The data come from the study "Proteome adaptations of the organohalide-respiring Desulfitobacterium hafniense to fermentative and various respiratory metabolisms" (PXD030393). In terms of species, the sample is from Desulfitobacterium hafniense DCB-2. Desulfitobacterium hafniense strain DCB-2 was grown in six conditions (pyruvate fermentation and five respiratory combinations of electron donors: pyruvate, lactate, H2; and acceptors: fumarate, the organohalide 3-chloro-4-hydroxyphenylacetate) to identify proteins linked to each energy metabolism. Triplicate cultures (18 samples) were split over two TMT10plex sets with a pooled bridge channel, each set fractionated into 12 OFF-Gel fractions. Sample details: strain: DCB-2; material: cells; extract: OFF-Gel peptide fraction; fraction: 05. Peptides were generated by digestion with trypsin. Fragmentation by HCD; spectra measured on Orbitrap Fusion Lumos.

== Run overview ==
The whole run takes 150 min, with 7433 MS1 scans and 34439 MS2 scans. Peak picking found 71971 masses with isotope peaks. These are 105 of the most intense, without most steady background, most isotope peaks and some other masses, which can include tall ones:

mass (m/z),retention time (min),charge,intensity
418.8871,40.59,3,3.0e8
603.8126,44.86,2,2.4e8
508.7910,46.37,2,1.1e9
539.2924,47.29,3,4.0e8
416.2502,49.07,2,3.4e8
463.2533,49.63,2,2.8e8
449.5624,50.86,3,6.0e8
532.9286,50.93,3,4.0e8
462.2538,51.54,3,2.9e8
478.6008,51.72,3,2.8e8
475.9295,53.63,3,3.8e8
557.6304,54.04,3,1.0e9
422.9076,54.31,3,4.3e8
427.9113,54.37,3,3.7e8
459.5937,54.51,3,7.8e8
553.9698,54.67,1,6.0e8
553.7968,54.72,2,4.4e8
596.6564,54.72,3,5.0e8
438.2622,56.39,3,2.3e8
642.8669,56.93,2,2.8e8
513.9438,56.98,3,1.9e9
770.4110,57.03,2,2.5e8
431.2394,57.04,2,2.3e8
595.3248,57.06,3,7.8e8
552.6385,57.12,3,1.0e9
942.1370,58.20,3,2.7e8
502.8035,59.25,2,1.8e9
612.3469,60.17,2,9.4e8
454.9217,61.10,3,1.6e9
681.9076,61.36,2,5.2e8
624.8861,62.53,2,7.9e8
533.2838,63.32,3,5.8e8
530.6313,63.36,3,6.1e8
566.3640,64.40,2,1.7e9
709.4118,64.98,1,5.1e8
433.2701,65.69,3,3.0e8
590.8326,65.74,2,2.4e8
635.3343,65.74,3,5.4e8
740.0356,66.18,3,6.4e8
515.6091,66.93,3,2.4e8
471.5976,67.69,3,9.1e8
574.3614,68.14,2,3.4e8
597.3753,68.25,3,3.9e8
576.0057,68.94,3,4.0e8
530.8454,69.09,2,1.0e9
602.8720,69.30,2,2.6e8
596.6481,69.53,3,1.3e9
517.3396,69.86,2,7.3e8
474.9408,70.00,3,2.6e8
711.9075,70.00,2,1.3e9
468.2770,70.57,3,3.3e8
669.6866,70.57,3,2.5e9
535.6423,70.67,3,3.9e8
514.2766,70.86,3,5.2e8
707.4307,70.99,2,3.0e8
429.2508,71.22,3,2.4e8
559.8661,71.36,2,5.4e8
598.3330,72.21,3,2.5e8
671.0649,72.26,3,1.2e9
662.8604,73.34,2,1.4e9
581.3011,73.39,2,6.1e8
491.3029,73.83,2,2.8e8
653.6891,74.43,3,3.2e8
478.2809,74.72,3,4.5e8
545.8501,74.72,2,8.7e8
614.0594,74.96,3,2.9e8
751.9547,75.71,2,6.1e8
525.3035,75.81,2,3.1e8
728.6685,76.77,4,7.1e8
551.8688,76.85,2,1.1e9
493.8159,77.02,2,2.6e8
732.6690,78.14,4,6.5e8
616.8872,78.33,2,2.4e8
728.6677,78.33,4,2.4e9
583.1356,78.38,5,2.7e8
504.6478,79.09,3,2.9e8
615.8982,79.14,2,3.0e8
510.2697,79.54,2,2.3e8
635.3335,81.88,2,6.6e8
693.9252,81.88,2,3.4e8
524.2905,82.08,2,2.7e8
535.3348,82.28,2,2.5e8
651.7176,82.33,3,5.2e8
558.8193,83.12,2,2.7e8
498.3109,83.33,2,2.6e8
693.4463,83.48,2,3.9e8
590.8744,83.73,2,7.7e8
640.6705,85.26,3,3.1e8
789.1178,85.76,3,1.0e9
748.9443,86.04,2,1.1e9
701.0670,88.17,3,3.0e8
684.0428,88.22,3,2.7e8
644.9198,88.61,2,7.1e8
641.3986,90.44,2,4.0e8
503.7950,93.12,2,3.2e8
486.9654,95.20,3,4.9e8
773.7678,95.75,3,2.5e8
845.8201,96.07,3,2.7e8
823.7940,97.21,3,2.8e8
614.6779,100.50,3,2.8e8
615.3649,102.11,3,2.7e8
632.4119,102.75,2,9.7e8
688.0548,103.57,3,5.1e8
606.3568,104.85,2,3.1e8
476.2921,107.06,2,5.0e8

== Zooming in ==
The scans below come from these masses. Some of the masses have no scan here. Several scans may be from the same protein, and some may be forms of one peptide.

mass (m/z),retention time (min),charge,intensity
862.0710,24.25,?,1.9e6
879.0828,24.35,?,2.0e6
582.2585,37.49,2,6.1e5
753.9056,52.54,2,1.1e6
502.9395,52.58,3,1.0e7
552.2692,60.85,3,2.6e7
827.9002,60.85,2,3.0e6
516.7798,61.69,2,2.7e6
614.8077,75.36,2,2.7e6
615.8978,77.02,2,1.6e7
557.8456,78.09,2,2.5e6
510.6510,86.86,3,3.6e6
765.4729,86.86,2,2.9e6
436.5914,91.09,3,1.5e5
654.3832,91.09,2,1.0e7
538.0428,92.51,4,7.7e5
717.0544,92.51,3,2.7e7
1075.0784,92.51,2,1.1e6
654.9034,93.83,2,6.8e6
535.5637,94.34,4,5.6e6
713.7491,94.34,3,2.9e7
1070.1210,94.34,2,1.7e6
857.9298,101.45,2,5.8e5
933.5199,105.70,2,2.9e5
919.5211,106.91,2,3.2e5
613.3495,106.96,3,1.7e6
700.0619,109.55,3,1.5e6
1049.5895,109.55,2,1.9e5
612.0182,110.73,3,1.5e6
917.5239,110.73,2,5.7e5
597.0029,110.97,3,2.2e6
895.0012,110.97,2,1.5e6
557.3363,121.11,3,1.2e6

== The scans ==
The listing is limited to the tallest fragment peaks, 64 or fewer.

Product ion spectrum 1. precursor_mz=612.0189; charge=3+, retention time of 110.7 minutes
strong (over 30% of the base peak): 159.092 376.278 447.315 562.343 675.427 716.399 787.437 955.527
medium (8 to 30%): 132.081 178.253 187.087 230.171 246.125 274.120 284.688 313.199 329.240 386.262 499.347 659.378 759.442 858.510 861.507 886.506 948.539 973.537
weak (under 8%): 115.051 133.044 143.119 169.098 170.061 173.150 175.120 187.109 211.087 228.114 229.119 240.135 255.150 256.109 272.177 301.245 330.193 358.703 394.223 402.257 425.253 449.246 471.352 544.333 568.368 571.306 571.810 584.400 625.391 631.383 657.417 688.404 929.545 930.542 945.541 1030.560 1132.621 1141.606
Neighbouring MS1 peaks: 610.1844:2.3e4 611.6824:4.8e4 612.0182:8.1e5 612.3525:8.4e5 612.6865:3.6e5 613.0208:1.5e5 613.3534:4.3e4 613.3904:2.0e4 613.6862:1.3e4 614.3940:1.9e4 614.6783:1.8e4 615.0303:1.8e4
Possible sequences:
1) [TMT6plex]-VGLC[Carbamidomethyl]GAVSWLDAK[TMT6plex] - almost certain
Protein: CO-methylating acetyl-CoA synthase (Dhaf_2797, B8FXA2)
Peak annotations:
- 376.278: y1
- 447.315: y2
- 562.343: y3
- 675.427: y4
- 861.507: y5
- 948.539: y6
- 329.240: b1
- 386.262: b2
- 499.347: b3
- 659.378: b4
- 716.399: b5
- 787.437: b6
- 886.506: b7
- 973.537: b8
- 544.333: y3-H2O
- 657.417: y4-H2O
- 955.527: b8-H2O
- 1141.606: b9-H2O
- 301.245: a1
- 471.352: a3
- 631.383: a4
- 688.404: a5
- 759.442: a6
- 858.510: a7
- 945.541: a8
- 169.098: internal VS-H2O
- 187.109: internal VS
- 229.119: internal LD
- 246.125: internal SW-CO
- 256.109: internal SW-H2O
- 274.120: internal SW
- 133.044: immonium C(cam)
- 159.092: immonium W
- 230.171: cleaved tag

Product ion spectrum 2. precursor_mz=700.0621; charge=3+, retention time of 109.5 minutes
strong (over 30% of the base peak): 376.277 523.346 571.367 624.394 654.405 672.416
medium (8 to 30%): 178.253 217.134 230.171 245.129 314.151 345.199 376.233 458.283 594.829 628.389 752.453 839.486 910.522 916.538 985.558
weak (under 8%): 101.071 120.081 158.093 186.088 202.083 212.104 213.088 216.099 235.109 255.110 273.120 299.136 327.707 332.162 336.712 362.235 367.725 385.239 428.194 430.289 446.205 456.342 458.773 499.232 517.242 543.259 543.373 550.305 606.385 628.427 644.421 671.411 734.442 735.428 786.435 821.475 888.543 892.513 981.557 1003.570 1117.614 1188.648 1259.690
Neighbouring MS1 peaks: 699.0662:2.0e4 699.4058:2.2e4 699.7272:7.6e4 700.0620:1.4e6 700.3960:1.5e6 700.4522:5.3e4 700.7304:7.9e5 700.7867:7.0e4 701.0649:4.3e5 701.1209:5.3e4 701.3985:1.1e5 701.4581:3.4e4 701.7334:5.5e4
Possible sequences:
1) [TMT6plex]-DLLTPFSNAASQTFK[TMT6plex] - almost certain
Protein: CheC domain protein (Dhaf_2263, B8FST3)
Peak annotations:
- 376.277: y1
- 523.346: y2
- 624.394: y3
- 752.453: y4
- 839.486: y5
- 910.522: y6
- 981.557: y7
- 345.199: b1
- 458.283: b2
- 571.367: b3
- 672.416: b4
- 916.538: b6
- 1003.570: b7
- 1117.614: b8
- 1188.648: b9
- 1259.690: b10
- 606.385: y3-H2O
- 734.442: y4-H2O
- 735.428: y4-NH3
- 367.725: y4-H2O++
- 821.475: y5-H2O
- 892.513: y6-H2O
- 654.405: b4-H2O
- 985.558: b7-H2O
- 430.289: a2
- 543.373: a3
- 644.421: a4
- 888.543: a6
- 158.093: internal NA-CO
- 186.088: internal NA
- 202.083: internal SN
- 216.099: internal SQ
- 217.134: internal PF-CO
- 235.109: internal FS
- 245.129: internal PF
- 255.110: internal SNA-H2O
- 273.120: internal SNA
- 314.151: internal PFS-H2O
- 332.162: internal PFS
- 446.205: internal PFSN
- 517.242: internal PFSNA
- 101.071: immonium Q
- 120.081: immonium F
- 230.171: cleaved tag

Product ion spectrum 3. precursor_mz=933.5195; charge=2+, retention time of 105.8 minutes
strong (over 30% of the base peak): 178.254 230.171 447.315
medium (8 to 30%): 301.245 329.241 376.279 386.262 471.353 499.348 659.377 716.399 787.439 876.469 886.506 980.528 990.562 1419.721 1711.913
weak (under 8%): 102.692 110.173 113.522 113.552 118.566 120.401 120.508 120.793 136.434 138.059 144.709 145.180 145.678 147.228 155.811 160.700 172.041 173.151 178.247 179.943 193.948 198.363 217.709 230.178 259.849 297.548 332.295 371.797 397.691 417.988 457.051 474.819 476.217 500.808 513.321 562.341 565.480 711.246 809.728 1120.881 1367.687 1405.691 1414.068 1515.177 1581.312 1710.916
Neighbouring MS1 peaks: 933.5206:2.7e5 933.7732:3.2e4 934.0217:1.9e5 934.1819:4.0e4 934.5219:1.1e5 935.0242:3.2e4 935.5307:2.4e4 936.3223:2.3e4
Against scan 1, the neutral mass is about 31.99 Da heavier. Shared peaks include scan 1's b3, b4, b5, b6, b7, y1, y2 and y3. Moved by the same mass: that scan's y6 to 980.528.
Possible sequences:
1) [TMT6plex]-VGLC[Carbamidomethyl]GAVSW[Dioxidation]LDAK[TMT6plex] - highly likely
Protein: CO-methylating acetyl-CoA synthase (Dhaf_2797, B8FXA2)
Peak annotations:
- 376.279: y1
- 447.315: y2
- 562.341: y3
- 980.528: y6
- 1367.687: y10
- 329.241: b1
- 386.262: b2
- 499.348: b3
- 659.377: b4
- 716.399: b5
- 787.439: b6
- 886.506: b7
- 1419.721: b11
- 876.469: y5-NH3
- 301.245: a1
- 471.353: a3
- 476.217: internal AVSW[Dioxidation]
- 230.171: cleaved tag

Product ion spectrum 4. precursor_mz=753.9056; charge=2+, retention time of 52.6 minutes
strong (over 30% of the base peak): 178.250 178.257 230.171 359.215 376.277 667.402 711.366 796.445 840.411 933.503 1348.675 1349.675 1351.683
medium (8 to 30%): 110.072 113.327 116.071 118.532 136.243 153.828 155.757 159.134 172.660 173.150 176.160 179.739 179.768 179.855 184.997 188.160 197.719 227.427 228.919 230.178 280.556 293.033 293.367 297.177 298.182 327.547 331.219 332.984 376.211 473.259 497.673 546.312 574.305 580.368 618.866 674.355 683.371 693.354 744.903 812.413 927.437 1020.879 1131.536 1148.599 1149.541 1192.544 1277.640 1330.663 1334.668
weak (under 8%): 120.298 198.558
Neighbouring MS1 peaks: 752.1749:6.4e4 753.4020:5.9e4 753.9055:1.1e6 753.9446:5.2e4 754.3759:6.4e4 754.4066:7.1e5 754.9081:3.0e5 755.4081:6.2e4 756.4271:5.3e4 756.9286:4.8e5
Possible sequences:
1) [TMT6plex]-EGGTHESGFK[TMT6plex] - almost certain
Protein: DNA gyrase subunit B (gyrB, B8FXX0)
Peak annotations:
- 376.277: y1
- 580.368: y3
- 667.402: y4
- 796.445: y5
- 933.503: y6
- 1148.599: y9
- 359.215: b1
- 473.259: b3
- 574.305: b4
- 711.366: b5
- 840.411: b6
- 927.437: b7
- 1131.536: b9
- 693.354: b5-H2O
- 331.219: a1
- 546.312: a4
- 683.371: a5
- 812.413: a6
- 744.903: p-H2O++
- 110.072: immonium H
- 230.171: cleaved tag

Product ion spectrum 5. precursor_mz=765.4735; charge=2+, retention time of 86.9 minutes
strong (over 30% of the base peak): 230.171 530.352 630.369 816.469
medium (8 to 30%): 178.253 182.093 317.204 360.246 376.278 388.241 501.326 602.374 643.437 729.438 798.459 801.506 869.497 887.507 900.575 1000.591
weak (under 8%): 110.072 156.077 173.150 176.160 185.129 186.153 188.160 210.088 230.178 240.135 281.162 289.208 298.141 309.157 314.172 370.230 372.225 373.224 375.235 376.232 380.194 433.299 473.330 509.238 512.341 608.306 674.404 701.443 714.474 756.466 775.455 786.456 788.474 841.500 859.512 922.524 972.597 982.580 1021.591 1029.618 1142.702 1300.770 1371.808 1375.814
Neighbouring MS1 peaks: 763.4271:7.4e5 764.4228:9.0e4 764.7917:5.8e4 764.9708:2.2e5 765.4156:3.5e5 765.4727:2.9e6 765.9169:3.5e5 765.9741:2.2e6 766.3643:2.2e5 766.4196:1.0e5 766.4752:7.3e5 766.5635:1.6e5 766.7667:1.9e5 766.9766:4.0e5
Possible sequences:
1) [TMT6plex]-SALEVSALPGK[TMT6plex] - almost certain
Protein: DNA gyrase subunit B (gyrB, B8FXX0)
Peak annotations:
- 376.278: y1
- 433.299: y2
- 530.352: y3
- 643.437: y4
- 714.474: y5
- 801.506: y6
- 900.575: y7
- 1029.618: y8
- 1142.702: y9
- 317.204: b1
- 388.241: b2
- 501.326: b3
- 630.369: b4
- 729.438: b5
- 816.469: b6
- 887.507: b7
- 1000.591: b8
- 512.341: y3-H2O
- 370.230: b2-H2O
- 798.459: b6-H2O
- 869.497: b7-H2O
- 982.580: b8-H2O
- 289.208: a1
- 360.246: a2
- 473.330: a3
- 602.374: a4
- 701.443: a5
- 788.474: a6
- 859.512: a7
- 972.597: a8
- 756.466: p-H2O++
- 185.129: internal AL
- 314.172: internal ALE
- 230.171: cleaved tag

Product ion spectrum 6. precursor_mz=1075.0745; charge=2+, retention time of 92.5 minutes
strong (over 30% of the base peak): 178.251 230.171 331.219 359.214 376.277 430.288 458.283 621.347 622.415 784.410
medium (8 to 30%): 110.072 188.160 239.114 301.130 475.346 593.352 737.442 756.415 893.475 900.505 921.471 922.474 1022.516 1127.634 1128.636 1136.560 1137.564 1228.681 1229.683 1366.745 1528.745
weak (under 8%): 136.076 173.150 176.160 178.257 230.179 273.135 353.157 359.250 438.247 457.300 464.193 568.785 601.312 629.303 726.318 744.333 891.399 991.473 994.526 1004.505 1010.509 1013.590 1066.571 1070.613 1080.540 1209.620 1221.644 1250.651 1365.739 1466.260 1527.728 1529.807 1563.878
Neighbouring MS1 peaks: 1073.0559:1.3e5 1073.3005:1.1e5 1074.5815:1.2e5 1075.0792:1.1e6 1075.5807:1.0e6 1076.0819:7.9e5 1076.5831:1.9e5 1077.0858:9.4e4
Possible sequences:
1) [TMT6plex]-EVYYHTGGIYDFVK[TMT6plex] - almost certain
Protein: DNA gyrase subunit B (gyrB, B8FXX0)
Peak annotations:
- 376.277: y1
- 475.346: y2
- 622.415: y3
- 737.442: y4
- 900.505: y5
- 1013.590: y6
- 1070.613: y7
- 1127.634: y8
- 1228.681: y9
- 1365.739: y10
- 359.214: b1
- 458.283: b2
- 621.347: b3
- 784.410: b4
- 921.471: b5
- 1022.516: b6
- 1136.560: b8
- 568.785: b8++
- 1527.728: b11
- 359.250: y1-NH3
- 1004.505: b6-H2O
- 331.219: a1
- 430.288: a2
- 593.352: a3
- 756.415: a4
- 893.475: a5
- 994.526: a6
- 1066.571: p-NH3++
- 239.114: internal HT
- 273.135: internal YH-CO
- 301.130: internal YH
- 353.157: internal HTGG
- 464.193: internal YYH
- 110.072: immonium H
- 136.076: immonium Y
- 230.171: cleaved tag
- 922.474: b5 isotope
- 1128.636: y8 isotope
- 1137.564: b8 isotope
- 1229.683: y9 isotope
- 1366.745: y10 isotope

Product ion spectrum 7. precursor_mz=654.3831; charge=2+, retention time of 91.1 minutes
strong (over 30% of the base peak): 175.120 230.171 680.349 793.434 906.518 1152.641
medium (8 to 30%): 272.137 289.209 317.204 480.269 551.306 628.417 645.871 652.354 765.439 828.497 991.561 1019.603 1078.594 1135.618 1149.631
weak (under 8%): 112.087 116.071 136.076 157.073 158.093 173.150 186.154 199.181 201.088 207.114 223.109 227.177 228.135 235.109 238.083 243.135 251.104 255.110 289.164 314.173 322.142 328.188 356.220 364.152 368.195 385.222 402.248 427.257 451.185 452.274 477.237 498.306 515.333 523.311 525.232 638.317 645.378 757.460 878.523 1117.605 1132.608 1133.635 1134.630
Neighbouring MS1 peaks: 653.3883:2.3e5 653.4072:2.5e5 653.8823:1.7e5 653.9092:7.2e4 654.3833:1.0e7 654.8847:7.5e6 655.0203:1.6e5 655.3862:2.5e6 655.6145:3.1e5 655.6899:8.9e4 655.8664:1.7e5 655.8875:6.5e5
Possible sequences:
1) [TMT6plex]-SYAEILLNR - almost certain
Protein: CO-methylating acetyl-CoA synthase (Dhaf_2797, B8FXA2)
Peak annotations:
- 175.120: y1
- 289.164: y2
- 402.248: y3
- 515.333: y4
- 628.417: y5
- 757.460: y6
- 828.497: y7
- 991.561: y8
- 317.204: b1
- 480.269: b2
- 551.306: b3
- 680.349: b4
- 793.434: b5
- 906.518: b6
- 1019.603: b7
- 158.093: y1-NH3
- 272.137: y2-NH3
- 385.222: y3-NH3
- 498.306: y4-NH3
- 289.209: a1
- 452.274: a2
- 523.311: a3
- 652.354: a4
- 765.439: a5
- 878.523: a6
- 645.378: p-H2O++
- 645.871: p-NH3++
- 199.181: internal IL-CO
- 201.088: internal AE
- 207.114: internal YA-CO
- 227.177: internal IL
- 228.135: internal LN
- 235.109: internal YA
- 243.135: internal EI
- 314.173: internal AEI
- 356.220: internal EIL
- 364.152: internal YAE
- 427.257: internal AEIL
- 477.237: internal YAEI
- 112.087: immonium R-NH3
- 136.076: immonium Y
- 230.171: cleaved tag

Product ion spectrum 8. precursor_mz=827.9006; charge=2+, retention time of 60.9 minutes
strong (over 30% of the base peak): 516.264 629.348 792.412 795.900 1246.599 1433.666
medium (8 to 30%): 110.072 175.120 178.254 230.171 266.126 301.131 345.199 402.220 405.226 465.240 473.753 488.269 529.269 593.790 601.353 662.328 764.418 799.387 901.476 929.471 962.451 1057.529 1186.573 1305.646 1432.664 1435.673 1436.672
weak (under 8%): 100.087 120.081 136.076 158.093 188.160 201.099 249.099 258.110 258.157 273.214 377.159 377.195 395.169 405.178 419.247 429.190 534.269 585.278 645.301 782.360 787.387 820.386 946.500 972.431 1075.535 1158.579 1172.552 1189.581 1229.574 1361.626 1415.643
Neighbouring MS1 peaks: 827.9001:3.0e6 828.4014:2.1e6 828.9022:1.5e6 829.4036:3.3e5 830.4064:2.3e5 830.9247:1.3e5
Possible sequences:
1) [TMT6plex]-DGNIYHQEFM[Oxidation]R - almost certain
Protein: DNA gyrase subunit B (gyrB, B8FXX0)
Peak annotations:
- 175.120: y1
- 345.199: b1
- 402.220: b2
- 516.264: b3
- 629.348: b4
- 792.412: b5
- 929.471: b6
- 465.240: b6++
- 1057.529: b7
- 529.269: b7++
- 1186.573: b8
- 593.790: b8++
- 158.093: y1-NH3
- 258.157: y2-CH4SO
- 405.226: y3-CH4SO
- 534.269: y4-CH4SO
- 662.328: y5-CH4SO
- 799.387: y6-CH4SO
- 962.451: y7-CH4SO
- 1075.535: y8-CH4SO
- 1189.581: y9-CH4SO
- 1246.599: y10-CH4SO
- 585.278: b8-NH3++
- 488.269: a3
- 601.353: a4
- 764.418: a5
- 901.476: a6
- 1158.579: a8
- 795.900: p-CH4SO++
- 377.159: internal HQE-H2O
- 395.169: internal HQE
- 405.178: internal QEF
- 429.190: internal YHQ
- 110.072: immonium H
- 120.081: immonium F
- 136.076: immonium Y
- 230.171: cleaved tag

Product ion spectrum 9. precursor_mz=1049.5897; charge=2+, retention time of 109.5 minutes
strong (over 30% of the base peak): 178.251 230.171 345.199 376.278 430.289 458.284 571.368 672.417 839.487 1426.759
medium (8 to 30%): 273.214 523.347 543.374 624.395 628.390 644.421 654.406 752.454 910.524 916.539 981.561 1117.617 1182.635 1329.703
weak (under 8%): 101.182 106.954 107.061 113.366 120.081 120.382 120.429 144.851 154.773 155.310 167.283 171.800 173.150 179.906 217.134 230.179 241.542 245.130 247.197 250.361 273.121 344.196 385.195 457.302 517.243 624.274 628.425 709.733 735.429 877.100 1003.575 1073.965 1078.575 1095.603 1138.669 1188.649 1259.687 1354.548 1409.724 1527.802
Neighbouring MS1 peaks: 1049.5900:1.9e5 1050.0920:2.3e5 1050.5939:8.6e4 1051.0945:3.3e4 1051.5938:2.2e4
The same neutral mass as scan 2, at another charge and at about the same time. The peaks in common include that scan's b10, y1, y2, y3, y4, y5, y6 and y7.
Possible sequences:
1) [TMT6plex]-DLLTPFSNAASQTFK[TMT6plex] - almost certain
Protein: CheC domain protein (Dhaf_2263, B8FST3)
Peak annotations:
- 376.278: y1
- 523.347: y2
- 624.395: y3
- 752.454: y4
- 839.487: y5
- 910.524: y6
- 981.561: y7
- 1095.603: y8
- 1182.635: y9
- 1329.703: y10
- 1426.759: y11
- 1527.802: y12
- 345.199: b1
- 458.284: b2
- 571.368: b3
- 672.417: b4
- 916.539: b6
- 1003.575: b7
- 1117.617: b8
- 1188.649: b9
- 1259.687: b10
- 735.429: y4-NH3
- 1078.575: y8-NH3
- 1409.724: y11-NH3
- 654.406: b4-H2O
- 430.289: a2
- 543.374: a3
- 644.421: a4
- 217.134: internal PF-CO
- 245.130: internal PF
- 273.121: internal SNA
- 517.243: internal PFSNA
- 120.081: immonium F
- 230.171: cleaved tag

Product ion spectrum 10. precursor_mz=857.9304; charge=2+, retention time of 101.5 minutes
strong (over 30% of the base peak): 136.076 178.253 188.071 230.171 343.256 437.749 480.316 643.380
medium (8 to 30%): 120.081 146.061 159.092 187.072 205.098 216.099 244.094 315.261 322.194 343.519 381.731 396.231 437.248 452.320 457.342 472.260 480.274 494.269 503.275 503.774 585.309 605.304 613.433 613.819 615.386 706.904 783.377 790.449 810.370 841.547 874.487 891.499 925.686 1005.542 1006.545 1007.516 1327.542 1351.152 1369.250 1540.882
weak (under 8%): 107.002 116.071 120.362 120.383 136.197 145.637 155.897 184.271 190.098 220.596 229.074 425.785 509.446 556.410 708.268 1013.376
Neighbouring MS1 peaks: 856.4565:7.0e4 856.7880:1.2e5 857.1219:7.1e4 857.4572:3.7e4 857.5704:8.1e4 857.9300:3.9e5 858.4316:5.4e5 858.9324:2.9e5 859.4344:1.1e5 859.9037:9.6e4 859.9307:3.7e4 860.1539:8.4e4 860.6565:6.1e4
Possible sequences:
1) [TMT6plex]-IHYFTNYGEGVW - almost certain
Protein: CO-methylating acetyl-CoA synthase (Dhaf_2797, B8FXA2)
Peak annotations:
- 205.098: y1
- 343.256: b1
- 480.316: b2
- 643.380: b3
- 790.449: b4
- 891.499: b5
- 1005.542: b6
- 503.275: b6++
- 494.269: b6-H2O++
- 315.261: a1
- 452.320: a2
- 615.386: a3
- 244.094: internal GEG
- 120.081: immonium F
- 136.076: immonium Y
- 159.092: immonium W
- 230.171: cleaved tag
- 503.774: b6++ isotope

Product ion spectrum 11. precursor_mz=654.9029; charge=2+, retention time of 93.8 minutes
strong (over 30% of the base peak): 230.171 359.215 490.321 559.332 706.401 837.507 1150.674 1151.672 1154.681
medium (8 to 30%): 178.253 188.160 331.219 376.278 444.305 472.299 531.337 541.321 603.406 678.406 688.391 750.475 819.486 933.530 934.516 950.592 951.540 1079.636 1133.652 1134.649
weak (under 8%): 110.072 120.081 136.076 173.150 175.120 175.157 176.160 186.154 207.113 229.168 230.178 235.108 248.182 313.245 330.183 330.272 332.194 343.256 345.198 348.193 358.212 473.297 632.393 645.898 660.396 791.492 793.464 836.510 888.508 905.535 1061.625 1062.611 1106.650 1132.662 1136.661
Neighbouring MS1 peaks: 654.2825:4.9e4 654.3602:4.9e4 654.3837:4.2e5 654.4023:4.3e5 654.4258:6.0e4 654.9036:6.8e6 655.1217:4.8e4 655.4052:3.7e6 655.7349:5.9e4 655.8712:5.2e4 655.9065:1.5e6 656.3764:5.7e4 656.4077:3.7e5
Possible sequences:
1) [TMT6plex]-ELSFLNK[TMT6plex] - almost certain
Protein: DNA gyrase subunit B (gyrB, B8FXX0)
Peak annotations:
- 376.278: y1
- 490.321: y2
- 603.406: y3
- 750.475: y4
- 837.507: y5
- 950.592: y6
- 359.215: b1
- 472.299: b2
- 559.332: b3
- 706.401: b4
- 819.486: b5
- 933.530: b6
- 473.297: y2-NH3
- 541.321: b3-H2O
- 688.391: b4-H2O
- 331.219: a1
- 444.305: a2
- 531.337: a3
- 678.406: a4
- 791.492: a5
- 905.535: a6
- 645.898: p-H2O++
- 207.113: internal SF-CO
- 235.108: internal SF
- 330.183: internal LSF-H2O
- 348.193: internal LSF
- 120.081: immonium F
- 230.171: cleaved tag

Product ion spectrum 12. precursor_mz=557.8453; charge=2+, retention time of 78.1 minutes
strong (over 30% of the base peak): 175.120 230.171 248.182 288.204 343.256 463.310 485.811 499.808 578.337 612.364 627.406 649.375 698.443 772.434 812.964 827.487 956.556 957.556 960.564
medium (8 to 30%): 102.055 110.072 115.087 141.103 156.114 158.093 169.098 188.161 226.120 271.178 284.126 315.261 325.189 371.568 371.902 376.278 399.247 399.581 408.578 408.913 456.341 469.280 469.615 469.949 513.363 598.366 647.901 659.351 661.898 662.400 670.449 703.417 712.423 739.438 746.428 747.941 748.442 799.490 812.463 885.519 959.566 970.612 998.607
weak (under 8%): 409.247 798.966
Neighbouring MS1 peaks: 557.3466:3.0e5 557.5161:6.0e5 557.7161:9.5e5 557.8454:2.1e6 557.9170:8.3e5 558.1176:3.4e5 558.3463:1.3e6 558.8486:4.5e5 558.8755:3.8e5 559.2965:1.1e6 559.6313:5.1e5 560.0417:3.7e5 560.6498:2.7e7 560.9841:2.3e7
Possible sequences:
1) [TMT6plex]-ILGNAEIR - almost certain
Protein: DNA gyrase subunit B (gyrB, B8FXX0)
Peak annotations:
- 175.120: y1
- 288.204: y2
- 659.351: y6
- 772.434: y7
- 343.256: b1
- 456.341: b2
- 513.363: b3
- 627.406: b4
- 698.443: b5
- 827.487: b6
- 158.093: y1-NH3
- 271.178: y2-NH3
- 315.261: a1
- 670.449: a5
- 799.490: a6
- 102.055: immonium E
- 230.171: cleaved tag

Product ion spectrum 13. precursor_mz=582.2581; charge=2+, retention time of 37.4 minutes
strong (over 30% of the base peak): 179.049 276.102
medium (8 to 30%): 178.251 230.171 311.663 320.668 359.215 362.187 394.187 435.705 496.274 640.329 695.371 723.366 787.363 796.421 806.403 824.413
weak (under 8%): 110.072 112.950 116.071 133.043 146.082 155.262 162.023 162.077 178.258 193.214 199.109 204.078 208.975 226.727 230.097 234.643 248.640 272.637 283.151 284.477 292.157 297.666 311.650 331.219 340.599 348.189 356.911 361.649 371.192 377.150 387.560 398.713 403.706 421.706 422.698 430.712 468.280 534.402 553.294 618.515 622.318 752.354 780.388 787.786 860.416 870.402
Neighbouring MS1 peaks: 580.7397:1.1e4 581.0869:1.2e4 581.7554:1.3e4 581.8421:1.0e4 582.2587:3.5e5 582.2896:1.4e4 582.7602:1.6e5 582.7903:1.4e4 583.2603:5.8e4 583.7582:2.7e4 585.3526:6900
Possible sequences:
1) [TMT6plex]-EHSGM[Oxidation]TPC[Carbamidomethyl] - almost certain
Protein: CO-methylating acetyl-CoA synthase (Dhaf_2797, B8FXA2)
Peak annotations:
- 179.049: y1
- 276.102: y2
- 377.150: y3
- 359.215: b1
- 496.274: b2
- 640.329: b4
- 320.668: b4++
- 787.363: b5
- 394.187: b5++
- 622.318: b4-H2O
- 311.663: b4-H2O++
- 723.366: b5-CH4SO
- 824.413: b6-CH4SO
- 870.402: b6-H2O
- 435.705: b6-H2O++
- 331.219: a1
- 468.280: a2
- 199.109: internal TP
- 110.072: immonium H
- 133.043: immonium C(cam)
- 230.171: cleaved tag

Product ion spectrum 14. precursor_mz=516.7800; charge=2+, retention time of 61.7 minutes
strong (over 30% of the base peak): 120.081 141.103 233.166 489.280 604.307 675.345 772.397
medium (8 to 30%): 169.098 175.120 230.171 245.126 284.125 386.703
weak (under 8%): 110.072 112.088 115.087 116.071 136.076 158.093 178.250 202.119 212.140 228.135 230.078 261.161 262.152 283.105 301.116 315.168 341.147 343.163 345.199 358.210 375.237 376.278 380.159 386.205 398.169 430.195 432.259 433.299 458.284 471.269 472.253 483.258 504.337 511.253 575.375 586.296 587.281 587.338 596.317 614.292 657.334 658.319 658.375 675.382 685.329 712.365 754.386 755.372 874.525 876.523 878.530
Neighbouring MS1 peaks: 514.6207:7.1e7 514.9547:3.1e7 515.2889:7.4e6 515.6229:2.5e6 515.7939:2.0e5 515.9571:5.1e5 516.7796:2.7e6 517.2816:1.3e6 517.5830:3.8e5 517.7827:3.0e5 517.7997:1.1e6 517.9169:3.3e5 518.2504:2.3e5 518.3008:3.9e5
Possible sequences:
1) FIPADGGISR - almost certain
Protein: CO-methylating acetyl-CoA synthase (Dhaf_2797, B8FXA2)
Peak annotations:
- 175.120: y1
- 262.152: y2
- 375.237: y3
- 432.259: y4
- 489.280: y5
- 604.307: y6
- 675.345: y7
- 772.397: y8
- 386.703: y8++
- 261.161: b2
- 358.210: b3
- 658.319: b7
- 158.093: y1-NH3
- 245.126: y2-NH3
- 471.269: y5-H2O
- 472.253: y5-NH3
- 586.296: y6-H2O
- 587.281: y6-NH3
- 657.334: y7-H2O
- 754.386: y8-H2O
- 755.372: y8-NH3
- 233.166: a2
- 141.103: internal PA-CO
- 169.098: internal PA
- 228.135: internal GGI
- 230.078: internal DGG
- 284.125: internal PAD
- 301.116: internal ADGG
- 315.168: internal GGIS
- 341.147: internal PADG
- 343.163: internal DGGI
- 398.169: internal PADGG
- 511.253: internal PADGGI
- 112.088: immonium R-NH3
- 120.081: immonium F

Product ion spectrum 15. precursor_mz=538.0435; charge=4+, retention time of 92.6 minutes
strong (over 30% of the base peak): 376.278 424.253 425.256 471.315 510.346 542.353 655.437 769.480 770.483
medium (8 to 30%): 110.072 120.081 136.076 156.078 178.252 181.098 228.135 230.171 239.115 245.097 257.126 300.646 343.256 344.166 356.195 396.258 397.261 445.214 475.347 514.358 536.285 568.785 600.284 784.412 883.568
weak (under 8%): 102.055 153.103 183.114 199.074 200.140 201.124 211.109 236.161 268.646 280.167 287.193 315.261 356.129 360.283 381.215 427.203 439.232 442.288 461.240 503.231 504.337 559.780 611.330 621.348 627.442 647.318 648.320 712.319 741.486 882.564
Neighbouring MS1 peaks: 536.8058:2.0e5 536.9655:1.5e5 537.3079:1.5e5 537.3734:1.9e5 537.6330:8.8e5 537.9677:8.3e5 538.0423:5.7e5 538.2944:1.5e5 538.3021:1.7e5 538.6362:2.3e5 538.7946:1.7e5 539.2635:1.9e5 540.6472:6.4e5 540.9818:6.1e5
Same neutral mass as scan 6, at another charge and at about the same time. Shared peaks include that scan's b3, b4, b8++, y1 and y2.
Possible sequences:
1) [TMT6plex]-EVYYHTGGIYDFVK[TMT6plex] - highly likely
Protein: DNA gyrase subunit B (gyrB, B8FXX0)
Peak annotations:
- 376.278: y1
- 475.347: y2
- 621.348: b3
- 784.412: b4
- 461.240: b5++
- 568.785: b8++
- 559.780: b8-H2O++
- 102.055: immonium E
- 110.072: immonium H
- 120.081: immonium F
- 136.076: immonium Y
- 230.171: cleaved tag

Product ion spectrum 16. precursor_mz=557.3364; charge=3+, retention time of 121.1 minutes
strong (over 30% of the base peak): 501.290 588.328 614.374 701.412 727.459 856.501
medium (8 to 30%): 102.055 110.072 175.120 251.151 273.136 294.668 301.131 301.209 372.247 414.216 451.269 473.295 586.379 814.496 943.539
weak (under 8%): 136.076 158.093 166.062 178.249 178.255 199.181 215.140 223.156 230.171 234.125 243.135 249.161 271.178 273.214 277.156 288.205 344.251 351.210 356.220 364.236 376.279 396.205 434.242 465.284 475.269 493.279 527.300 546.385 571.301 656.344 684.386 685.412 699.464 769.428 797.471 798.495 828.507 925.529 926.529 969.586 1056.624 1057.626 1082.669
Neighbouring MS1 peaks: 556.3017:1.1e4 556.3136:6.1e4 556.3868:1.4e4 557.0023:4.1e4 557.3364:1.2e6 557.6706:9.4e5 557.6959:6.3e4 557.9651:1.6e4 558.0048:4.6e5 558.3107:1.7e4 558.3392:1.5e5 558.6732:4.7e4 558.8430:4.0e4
Possible sequences:
1) [TMT6plex]-AAEIIEILHYLR - almost certain
Protein: CO-methylating acetyl-CoA synthase (Dhaf_2797, B8FXA2)
Peak annotations:
- 175.120: y1
- 288.205: y2
- 451.269: y3
- 588.328: y4
- 294.668: y4++
- 701.412: y5
- 351.210: y5++
- 814.496: y6
- 943.539: y7
- 1056.624: y8
- 301.209: b1
- 372.247: b2
- 501.290: b3
- 614.374: b4
- 727.459: b5
- 856.501: b6
- 969.586: b7
- 1082.669: b8
- 158.093: y1-NH3
- 271.178: y2-NH3
- 434.242: y3-NH3
- 571.301: y4-NH3
- 684.386: y5-NH3
- 797.471: y6-NH3
- 925.529: y7-H2O
- 273.214: a1
- 344.251: a2
- 473.295: a3
- 586.379: a4
- 699.464: a5
- 828.507: a6
- 215.140: internal EI-CO
- 223.156: internal LH-CO
- 243.135: internal EI
- 249.161: internal YL-CO
- 251.151: internal LH
- 273.136: internal HY-CO
- 277.156: internal YL
- 301.131: internal HY
- 356.220: internal EII
- 364.236: internal ILH
- 414.216: internal LHY
- 493.279: internal EILH
- 527.300: internal ILHY
- 102.055: immonium E
- 110.072: immonium H
- 136.076: immonium Y
- 230.171: cleaved tag
- 926.529: y7-H2O isotope
- 1057.626: y8 isotope

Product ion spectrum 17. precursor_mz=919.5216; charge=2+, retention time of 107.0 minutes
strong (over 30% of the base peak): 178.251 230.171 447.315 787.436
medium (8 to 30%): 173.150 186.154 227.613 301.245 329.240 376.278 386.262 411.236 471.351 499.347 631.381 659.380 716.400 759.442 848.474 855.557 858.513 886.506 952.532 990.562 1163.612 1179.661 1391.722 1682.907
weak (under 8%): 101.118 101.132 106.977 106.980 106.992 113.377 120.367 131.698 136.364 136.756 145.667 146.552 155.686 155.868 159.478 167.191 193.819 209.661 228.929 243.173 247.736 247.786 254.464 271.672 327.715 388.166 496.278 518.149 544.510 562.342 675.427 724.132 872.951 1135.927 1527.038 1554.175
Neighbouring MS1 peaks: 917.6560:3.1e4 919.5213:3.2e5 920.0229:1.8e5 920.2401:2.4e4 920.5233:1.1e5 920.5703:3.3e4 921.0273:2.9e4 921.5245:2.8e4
Against scan 1, this peptide measures about 3.99 Da heavier. Recurring here: scan 1's b4, b5, b6, b7, y1, y2, y3 and y4. Moved by the same mass: scan 1's y6 to 952.532.
Possible sequences:
1) [TMT6plex]-VGLC[Carbamidomethyl]GAVSW[Trp->Kynurenin]LDAK[TMT6plex] - highly likely
Protein: CO-methylating acetyl-CoA synthase (Dhaf_2797, B8FXA2)
Peak annotations:
- 376.278: y1
- 447.315: y2
- 562.342: y3
- 675.427: y4
- 952.532: y6
- 1179.661: y9
- 329.240: b1
- 386.262: b2
- 499.347: b3
- 659.380: b4
- 716.400: b5
- 787.436: b6
- 886.506: b7
- 1163.612: b9
- 1391.722: b11
- 848.474: y5-NH3
- 301.245: a1
- 471.351: a3
- 631.381: a4
- 759.442: a6
- 858.513: a7
- 388.166: internal GLC[Carbamidomethyl]G
- 230.171: cleaved tag

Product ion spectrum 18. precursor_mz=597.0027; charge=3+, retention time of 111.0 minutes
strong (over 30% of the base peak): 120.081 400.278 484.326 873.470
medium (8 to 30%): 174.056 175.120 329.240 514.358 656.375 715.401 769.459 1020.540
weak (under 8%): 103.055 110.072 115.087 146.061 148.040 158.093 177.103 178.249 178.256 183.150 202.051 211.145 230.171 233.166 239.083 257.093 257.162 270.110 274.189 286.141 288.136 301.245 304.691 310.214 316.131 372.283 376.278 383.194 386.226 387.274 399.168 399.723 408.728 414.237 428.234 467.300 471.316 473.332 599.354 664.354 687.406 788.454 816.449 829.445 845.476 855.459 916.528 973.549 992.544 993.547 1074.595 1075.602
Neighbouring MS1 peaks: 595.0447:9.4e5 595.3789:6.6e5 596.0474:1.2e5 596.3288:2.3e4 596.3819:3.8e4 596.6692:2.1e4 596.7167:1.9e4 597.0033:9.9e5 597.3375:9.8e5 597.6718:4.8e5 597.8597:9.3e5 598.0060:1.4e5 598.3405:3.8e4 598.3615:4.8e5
Possible sequences:
1) [TMT6plex]-VAPW[Dioxidation]TGFLGDPIVR - highly likely
Protein: CO-methylating acetyl-CoA synthase (Dhaf_2797, B8FXA2)
Peak annotations:
- 175.120: y1
- 274.189: y2
- 387.274: y3
- 484.326: y4
- 599.354: y5
- 656.375: y6
- 769.459: y7
- 916.528: y8
- 973.549: y9
- 1074.595: y10
- 329.240: b1
- 400.278: b2
- 715.401: b4
- 816.449: b5
- 873.470: b6
- 1020.540: b7
- 158.093: y1-NH3
- 257.162: y2-NH3
- 467.300: y4-NH3
- 855.459: b6-H2O
- 301.245: a1
- 372.283: a2
- 687.406: a4
- 788.454: a5
- 845.476: a6
- 992.544: a7
- 183.150: internal PI-CO
- 211.145: internal PI
- 270.110: internal GDP
- 286.141: internal LGD
- 288.136: internal PW[Dioxidation]-CO
- 310.214: internal PIV
- 316.131: internal PW[Dioxidation]
- 383.194: internal LGDP
- 120.081: immonium F
- 230.171: cleaved tag
- 993.547: a7 isotope
- 1075.602: y10 isotope

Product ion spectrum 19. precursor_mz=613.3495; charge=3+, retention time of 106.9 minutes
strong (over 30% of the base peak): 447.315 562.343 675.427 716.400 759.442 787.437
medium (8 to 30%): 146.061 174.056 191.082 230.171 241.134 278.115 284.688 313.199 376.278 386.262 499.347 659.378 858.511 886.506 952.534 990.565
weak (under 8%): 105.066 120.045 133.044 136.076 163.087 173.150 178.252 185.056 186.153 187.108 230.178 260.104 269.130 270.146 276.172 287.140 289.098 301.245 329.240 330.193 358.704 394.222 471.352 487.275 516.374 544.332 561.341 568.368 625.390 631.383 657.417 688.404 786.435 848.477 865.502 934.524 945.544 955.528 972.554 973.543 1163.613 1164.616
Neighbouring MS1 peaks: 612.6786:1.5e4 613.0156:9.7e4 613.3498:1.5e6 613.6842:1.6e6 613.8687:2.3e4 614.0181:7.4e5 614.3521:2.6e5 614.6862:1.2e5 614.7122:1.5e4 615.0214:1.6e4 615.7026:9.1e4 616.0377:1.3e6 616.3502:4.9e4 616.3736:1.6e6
The same neutral mass as scan 17, in a different charge state and at about the same time. Recurring here: that scan's b6, b7, b9, y1, y2, y3, y4 and y6.
Possible sequences:
1) [TMT6plex]-VGLC[Carbamidomethyl]GAVSW[Trp->Kynurenin]LDAK[TMT6plex] - highly likely
Protein: CO-methylating acetyl-CoA synthase (Dhaf_2797, B8FXA2)
Peak annotations:
- 376.278: y1
- 447.315: y2
- 562.343: y3
- 675.427: y4
- 865.502: y5
- 952.534: y6
- 329.240: b1
- 386.262: b2
- 499.347: b3
- 659.378: b4
- 716.400: b5
- 787.437: b6
- 886.506: b7
- 973.543: b8
- 1163.613: b9
- 544.332: y3-H2O
- 657.417: y4-H2O
- 848.477: y5-NH3
- 934.524: y6-H2O
- 955.528: b8-H2O
- 301.245: a1
- 471.352: a3
- 631.383: a4
- 688.404: a5
- 759.442: a6
- 858.511: a7
- 945.544: a8
- 187.108: internal VS
- 260.104: internal SW[Trp->Kynurenin]-H2O
- 278.115: internal SW[Trp->Kynurenin]
- 289.098: internal C[Carbamidomethyl]GA
- 133.044: immonium C(cam)
- 230.171: cleaved tag

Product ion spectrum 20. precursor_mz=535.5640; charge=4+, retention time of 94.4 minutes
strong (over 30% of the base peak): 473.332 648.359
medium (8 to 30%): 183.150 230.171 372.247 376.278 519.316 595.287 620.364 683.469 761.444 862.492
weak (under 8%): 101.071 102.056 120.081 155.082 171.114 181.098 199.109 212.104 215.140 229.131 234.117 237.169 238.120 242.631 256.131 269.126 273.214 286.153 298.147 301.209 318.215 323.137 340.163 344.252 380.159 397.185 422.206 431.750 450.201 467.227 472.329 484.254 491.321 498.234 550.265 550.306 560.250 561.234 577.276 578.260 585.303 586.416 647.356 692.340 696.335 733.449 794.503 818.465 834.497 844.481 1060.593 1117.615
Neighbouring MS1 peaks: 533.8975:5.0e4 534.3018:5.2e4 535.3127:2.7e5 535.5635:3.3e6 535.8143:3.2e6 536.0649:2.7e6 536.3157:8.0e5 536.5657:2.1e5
Possible sequences:
1) [TMT6plex]-AAFEITPTGPNQPIPK[TMT6plex] - almost certain
Protein: CO-methylating acetyl-CoA synthase (Dhaf_2797, B8FXA2)
Peak annotations:
- 376.278: y1
- 473.332: y2
- 237.169: y2++
- 586.416: y3
- 683.469: y4
- 301.209: b1
- 372.247: b2
- 519.316: b3
- 648.359: b4
- 761.444: b5
- 862.492: b6
- 1060.593: b8
- 1117.615: b9
- 794.503: y5-NH3
- 844.481: b6-H2O
- 273.214: a1
- 344.252: a2
- 491.321: a3
- 620.364: a4
- 733.449: a5
- 834.497: a6
- 155.082: internal GP
- 171.114: internal TP-CO
- 181.098: internal TP-H2O
- 199.109: internal TP
- 212.104: internal PN
- 215.140: internal IT
- 238.120: internal PTG-H2O
- 256.131: internal PTG
- 269.126: internal GPN
- 340.163: internal PNQ
- 397.185: internal GPNQ
- 467.227: internal PTGPN
- 550.306: internal PNQPI
- 595.287: internal PTGPNQ
- 647.356: internal PNQPIP
- 101.071: immonium Q
- 102.056: immonium E
- 120.081: immonium F
- 230.171: cleaved tag

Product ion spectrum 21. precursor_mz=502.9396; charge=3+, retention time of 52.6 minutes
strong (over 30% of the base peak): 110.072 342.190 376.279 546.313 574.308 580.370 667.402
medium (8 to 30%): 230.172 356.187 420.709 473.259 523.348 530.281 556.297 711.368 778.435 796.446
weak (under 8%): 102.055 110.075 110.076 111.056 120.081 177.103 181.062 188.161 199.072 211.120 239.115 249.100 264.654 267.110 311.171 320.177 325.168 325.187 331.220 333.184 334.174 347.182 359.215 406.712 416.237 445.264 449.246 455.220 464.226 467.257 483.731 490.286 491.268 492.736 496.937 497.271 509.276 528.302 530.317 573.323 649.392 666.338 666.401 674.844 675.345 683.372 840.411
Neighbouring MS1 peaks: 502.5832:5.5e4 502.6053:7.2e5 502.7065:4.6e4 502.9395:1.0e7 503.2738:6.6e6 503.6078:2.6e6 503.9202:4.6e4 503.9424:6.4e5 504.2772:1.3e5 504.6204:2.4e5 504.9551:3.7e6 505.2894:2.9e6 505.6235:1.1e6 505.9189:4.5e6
Same neutral mass as scan 4, at another charge and at about the same time. Shared peaks include scan 4's b3, b4, b5, b6, y1, y3, y4 and y5.
Possible sequences:
1) [TMT6plex]-EGGTHESGFK[TMT6plex] - almost certain
Protein: DNA gyrase subunit B (gyrB, B8FXX0)
Peak annotations:
- 376.279: y1
- 523.348: y2
- 580.370: y3
- 667.402: y4
- 796.446: y5
- 467.257: y6++
- 359.215: b1
- 416.237: b2
- 473.259: b3
- 574.308: b4
- 711.368: b5
- 356.187: b5++
- 840.411: b6
- 420.709: b6++
- 464.226: b7++
- 492.736: b8++
- 649.392: y4-H2O
- 778.435: y5-H2O
- 556.297: b4-H2O
- 347.182: b5-H2O++
- 455.220: b7-H2O++
- 483.731: b8-H2O++
- 331.220: a1
- 445.264: a3
- 546.313: a4
- 683.372: a5
- 496.937: p-H2O+++
- 211.120: internal TH-CO
- 239.115: internal TH
- 249.100: internal HE-H2O
- 267.110: internal HE
- 102.055: immonium E
- 110.072: immonium H
- 120.081: immonium F
- 230.172: cleaved tag

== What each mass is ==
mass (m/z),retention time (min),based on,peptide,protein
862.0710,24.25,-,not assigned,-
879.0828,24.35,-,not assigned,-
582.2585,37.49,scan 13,[TMT6plex]-EHSGM[Oxidation]TPC[Carbamidomethyl],CO-methylating acetyl-CoA synthase (B8FXA2)
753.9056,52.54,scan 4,[TMT6plex]-EGGTHESGFK[TMT6plex],gyrB
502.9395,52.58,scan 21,[TMT6plex]-EGGTHESGFK[TMT6plex],gyrB
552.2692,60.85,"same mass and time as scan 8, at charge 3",[TMT6plex]-DGNIYHQEFM[Oxidation]R,gyrB
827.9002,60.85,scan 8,[TMT6plex]-DGNIYHQEFM[Oxidation]R,gyrB
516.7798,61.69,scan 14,FIPADGGISR,CO-methylating acetyl-CoA synthase (B8FXA2)
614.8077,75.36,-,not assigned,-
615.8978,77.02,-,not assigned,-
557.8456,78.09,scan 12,[TMT6plex]-ILGNAEIR,gyrB
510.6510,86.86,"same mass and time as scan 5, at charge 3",[TMT6plex]-SALEVSALPGK[TMT6plex],gyrB
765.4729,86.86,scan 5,[TMT6plex]-SALEVSALPGK[TMT6plex],gyrB
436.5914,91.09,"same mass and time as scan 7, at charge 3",[TMT6plex]-SYAEILLNR,CO-methylating acetyl-CoA synthase (B8FXA2)
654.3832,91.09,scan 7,[TMT6plex]-SYAEILLNR,CO-methylating acetyl-CoA synthase (B8FXA2)
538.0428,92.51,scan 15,[TMT6plex]-EVYYHTGGIYDFVK[TMT6plex],gyrB
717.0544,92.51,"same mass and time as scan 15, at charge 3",[TMT6plex]-EVYYHTGGIYDFVK[TMT6plex],gyrB
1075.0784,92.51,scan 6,[TMT6plex]-EVYYHTGGIYDFVK[TMT6plex],gyrB
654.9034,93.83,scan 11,[TMT6plex]-ELSFLNK[TMT6plex],gyrB
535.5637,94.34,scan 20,[TMT6plex]-AAFEITPTGPNQPIPK[TMT6plex],CO-methylating acetyl-CoA synthase (B8FXA2)
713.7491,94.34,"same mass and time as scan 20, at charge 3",[TMT6plex]-AAFEITPTGPNQPIPK[TMT6plex],CO-methylating acetyl-CoA synthase (B8FXA2)
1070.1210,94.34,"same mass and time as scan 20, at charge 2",[TMT6plex]-AAFEITPTGPNQPIPK[TMT6plex],CO-methylating acetyl-CoA synthase (B8FXA2)
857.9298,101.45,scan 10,[TMT6plex]-IHYFTNYGEGVW,CO-methylating acetyl-CoA synthase (B8FXA2)
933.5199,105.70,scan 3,[TMT6plex]-VGLC[Carbamidomethyl]GAVSW[Dioxidation]LDAK[TMT6plex],CO-methylating acetyl-CoA synthase (B8FXA2)
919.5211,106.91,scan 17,[TMT6plex]-VGLC[Carbamidomethyl]GAVSW[Trp->Kynurenin]LDAK[TMT6plex],CO-methylating acetyl-CoA synthase (B8FXA2)
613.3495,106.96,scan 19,[TMT6plex]-VGLC[Carbamidomethyl]GAVSW[Trp->Kynurenin]LDAK[TMT6plex],CO-methylating acetyl-CoA synthase (B8FXA2)
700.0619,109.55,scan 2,[TMT6plex]-DLLTPFSNAASQTFK[TMT6plex],CheC domain protein (B8FST3)
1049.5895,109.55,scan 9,[TMT6plex]-DLLTPFSNAASQTFK[TMT6plex],CheC domain protein (B8FST3)
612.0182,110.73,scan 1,[TMT6plex]-VGLC[Carbamidomethyl]GAVSWLDAK[TMT6plex],CO-methylating acetyl-CoA synthase (B8FXA2)
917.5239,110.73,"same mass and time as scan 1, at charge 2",[TMT6plex]-VGLC[Carbamidomethyl]GAVSWLDAK[TMT6plex],CO-methylating acetyl-CoA synthase (B8FXA2)
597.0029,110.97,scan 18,[TMT6plex]-VAPW[Dioxidation]TGFLGDPIVR,CO-methylating acetyl-CoA synthase (B8FXA2)
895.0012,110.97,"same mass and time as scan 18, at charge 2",[TMT6plex]-VAPW[Dioxidation]TGFLGDPIVR,CO-methylating acetyl-CoA synthase (B8FXA2)
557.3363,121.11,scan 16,[TMT6plex]-AAEIIEILHYLR,CO-methylating acetyl-CoA synthase (B8FXA2)

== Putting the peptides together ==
- Scans 1, 3, 7, 10, 13, 14, 16, 17, 18, 19 and 20: 8 peptides of CO-methylating acetyl-CoA synthase (Dhaf_2797, B8FXA2). These scans cover residues 34-42, 109-120, 126-139, 404-415, 522-550, 614-621 and 654-663 of its 726 residues.
- Scans 4, 5, 6, 8, 11, 12, 15 and 21: 6 peptides of DNA gyrase subunit B (gyrB, B8FXX0). These scans cover residues 147-157, 204-210, 225-238, 288-297, 407-417 and 472-479 of its 644 residues.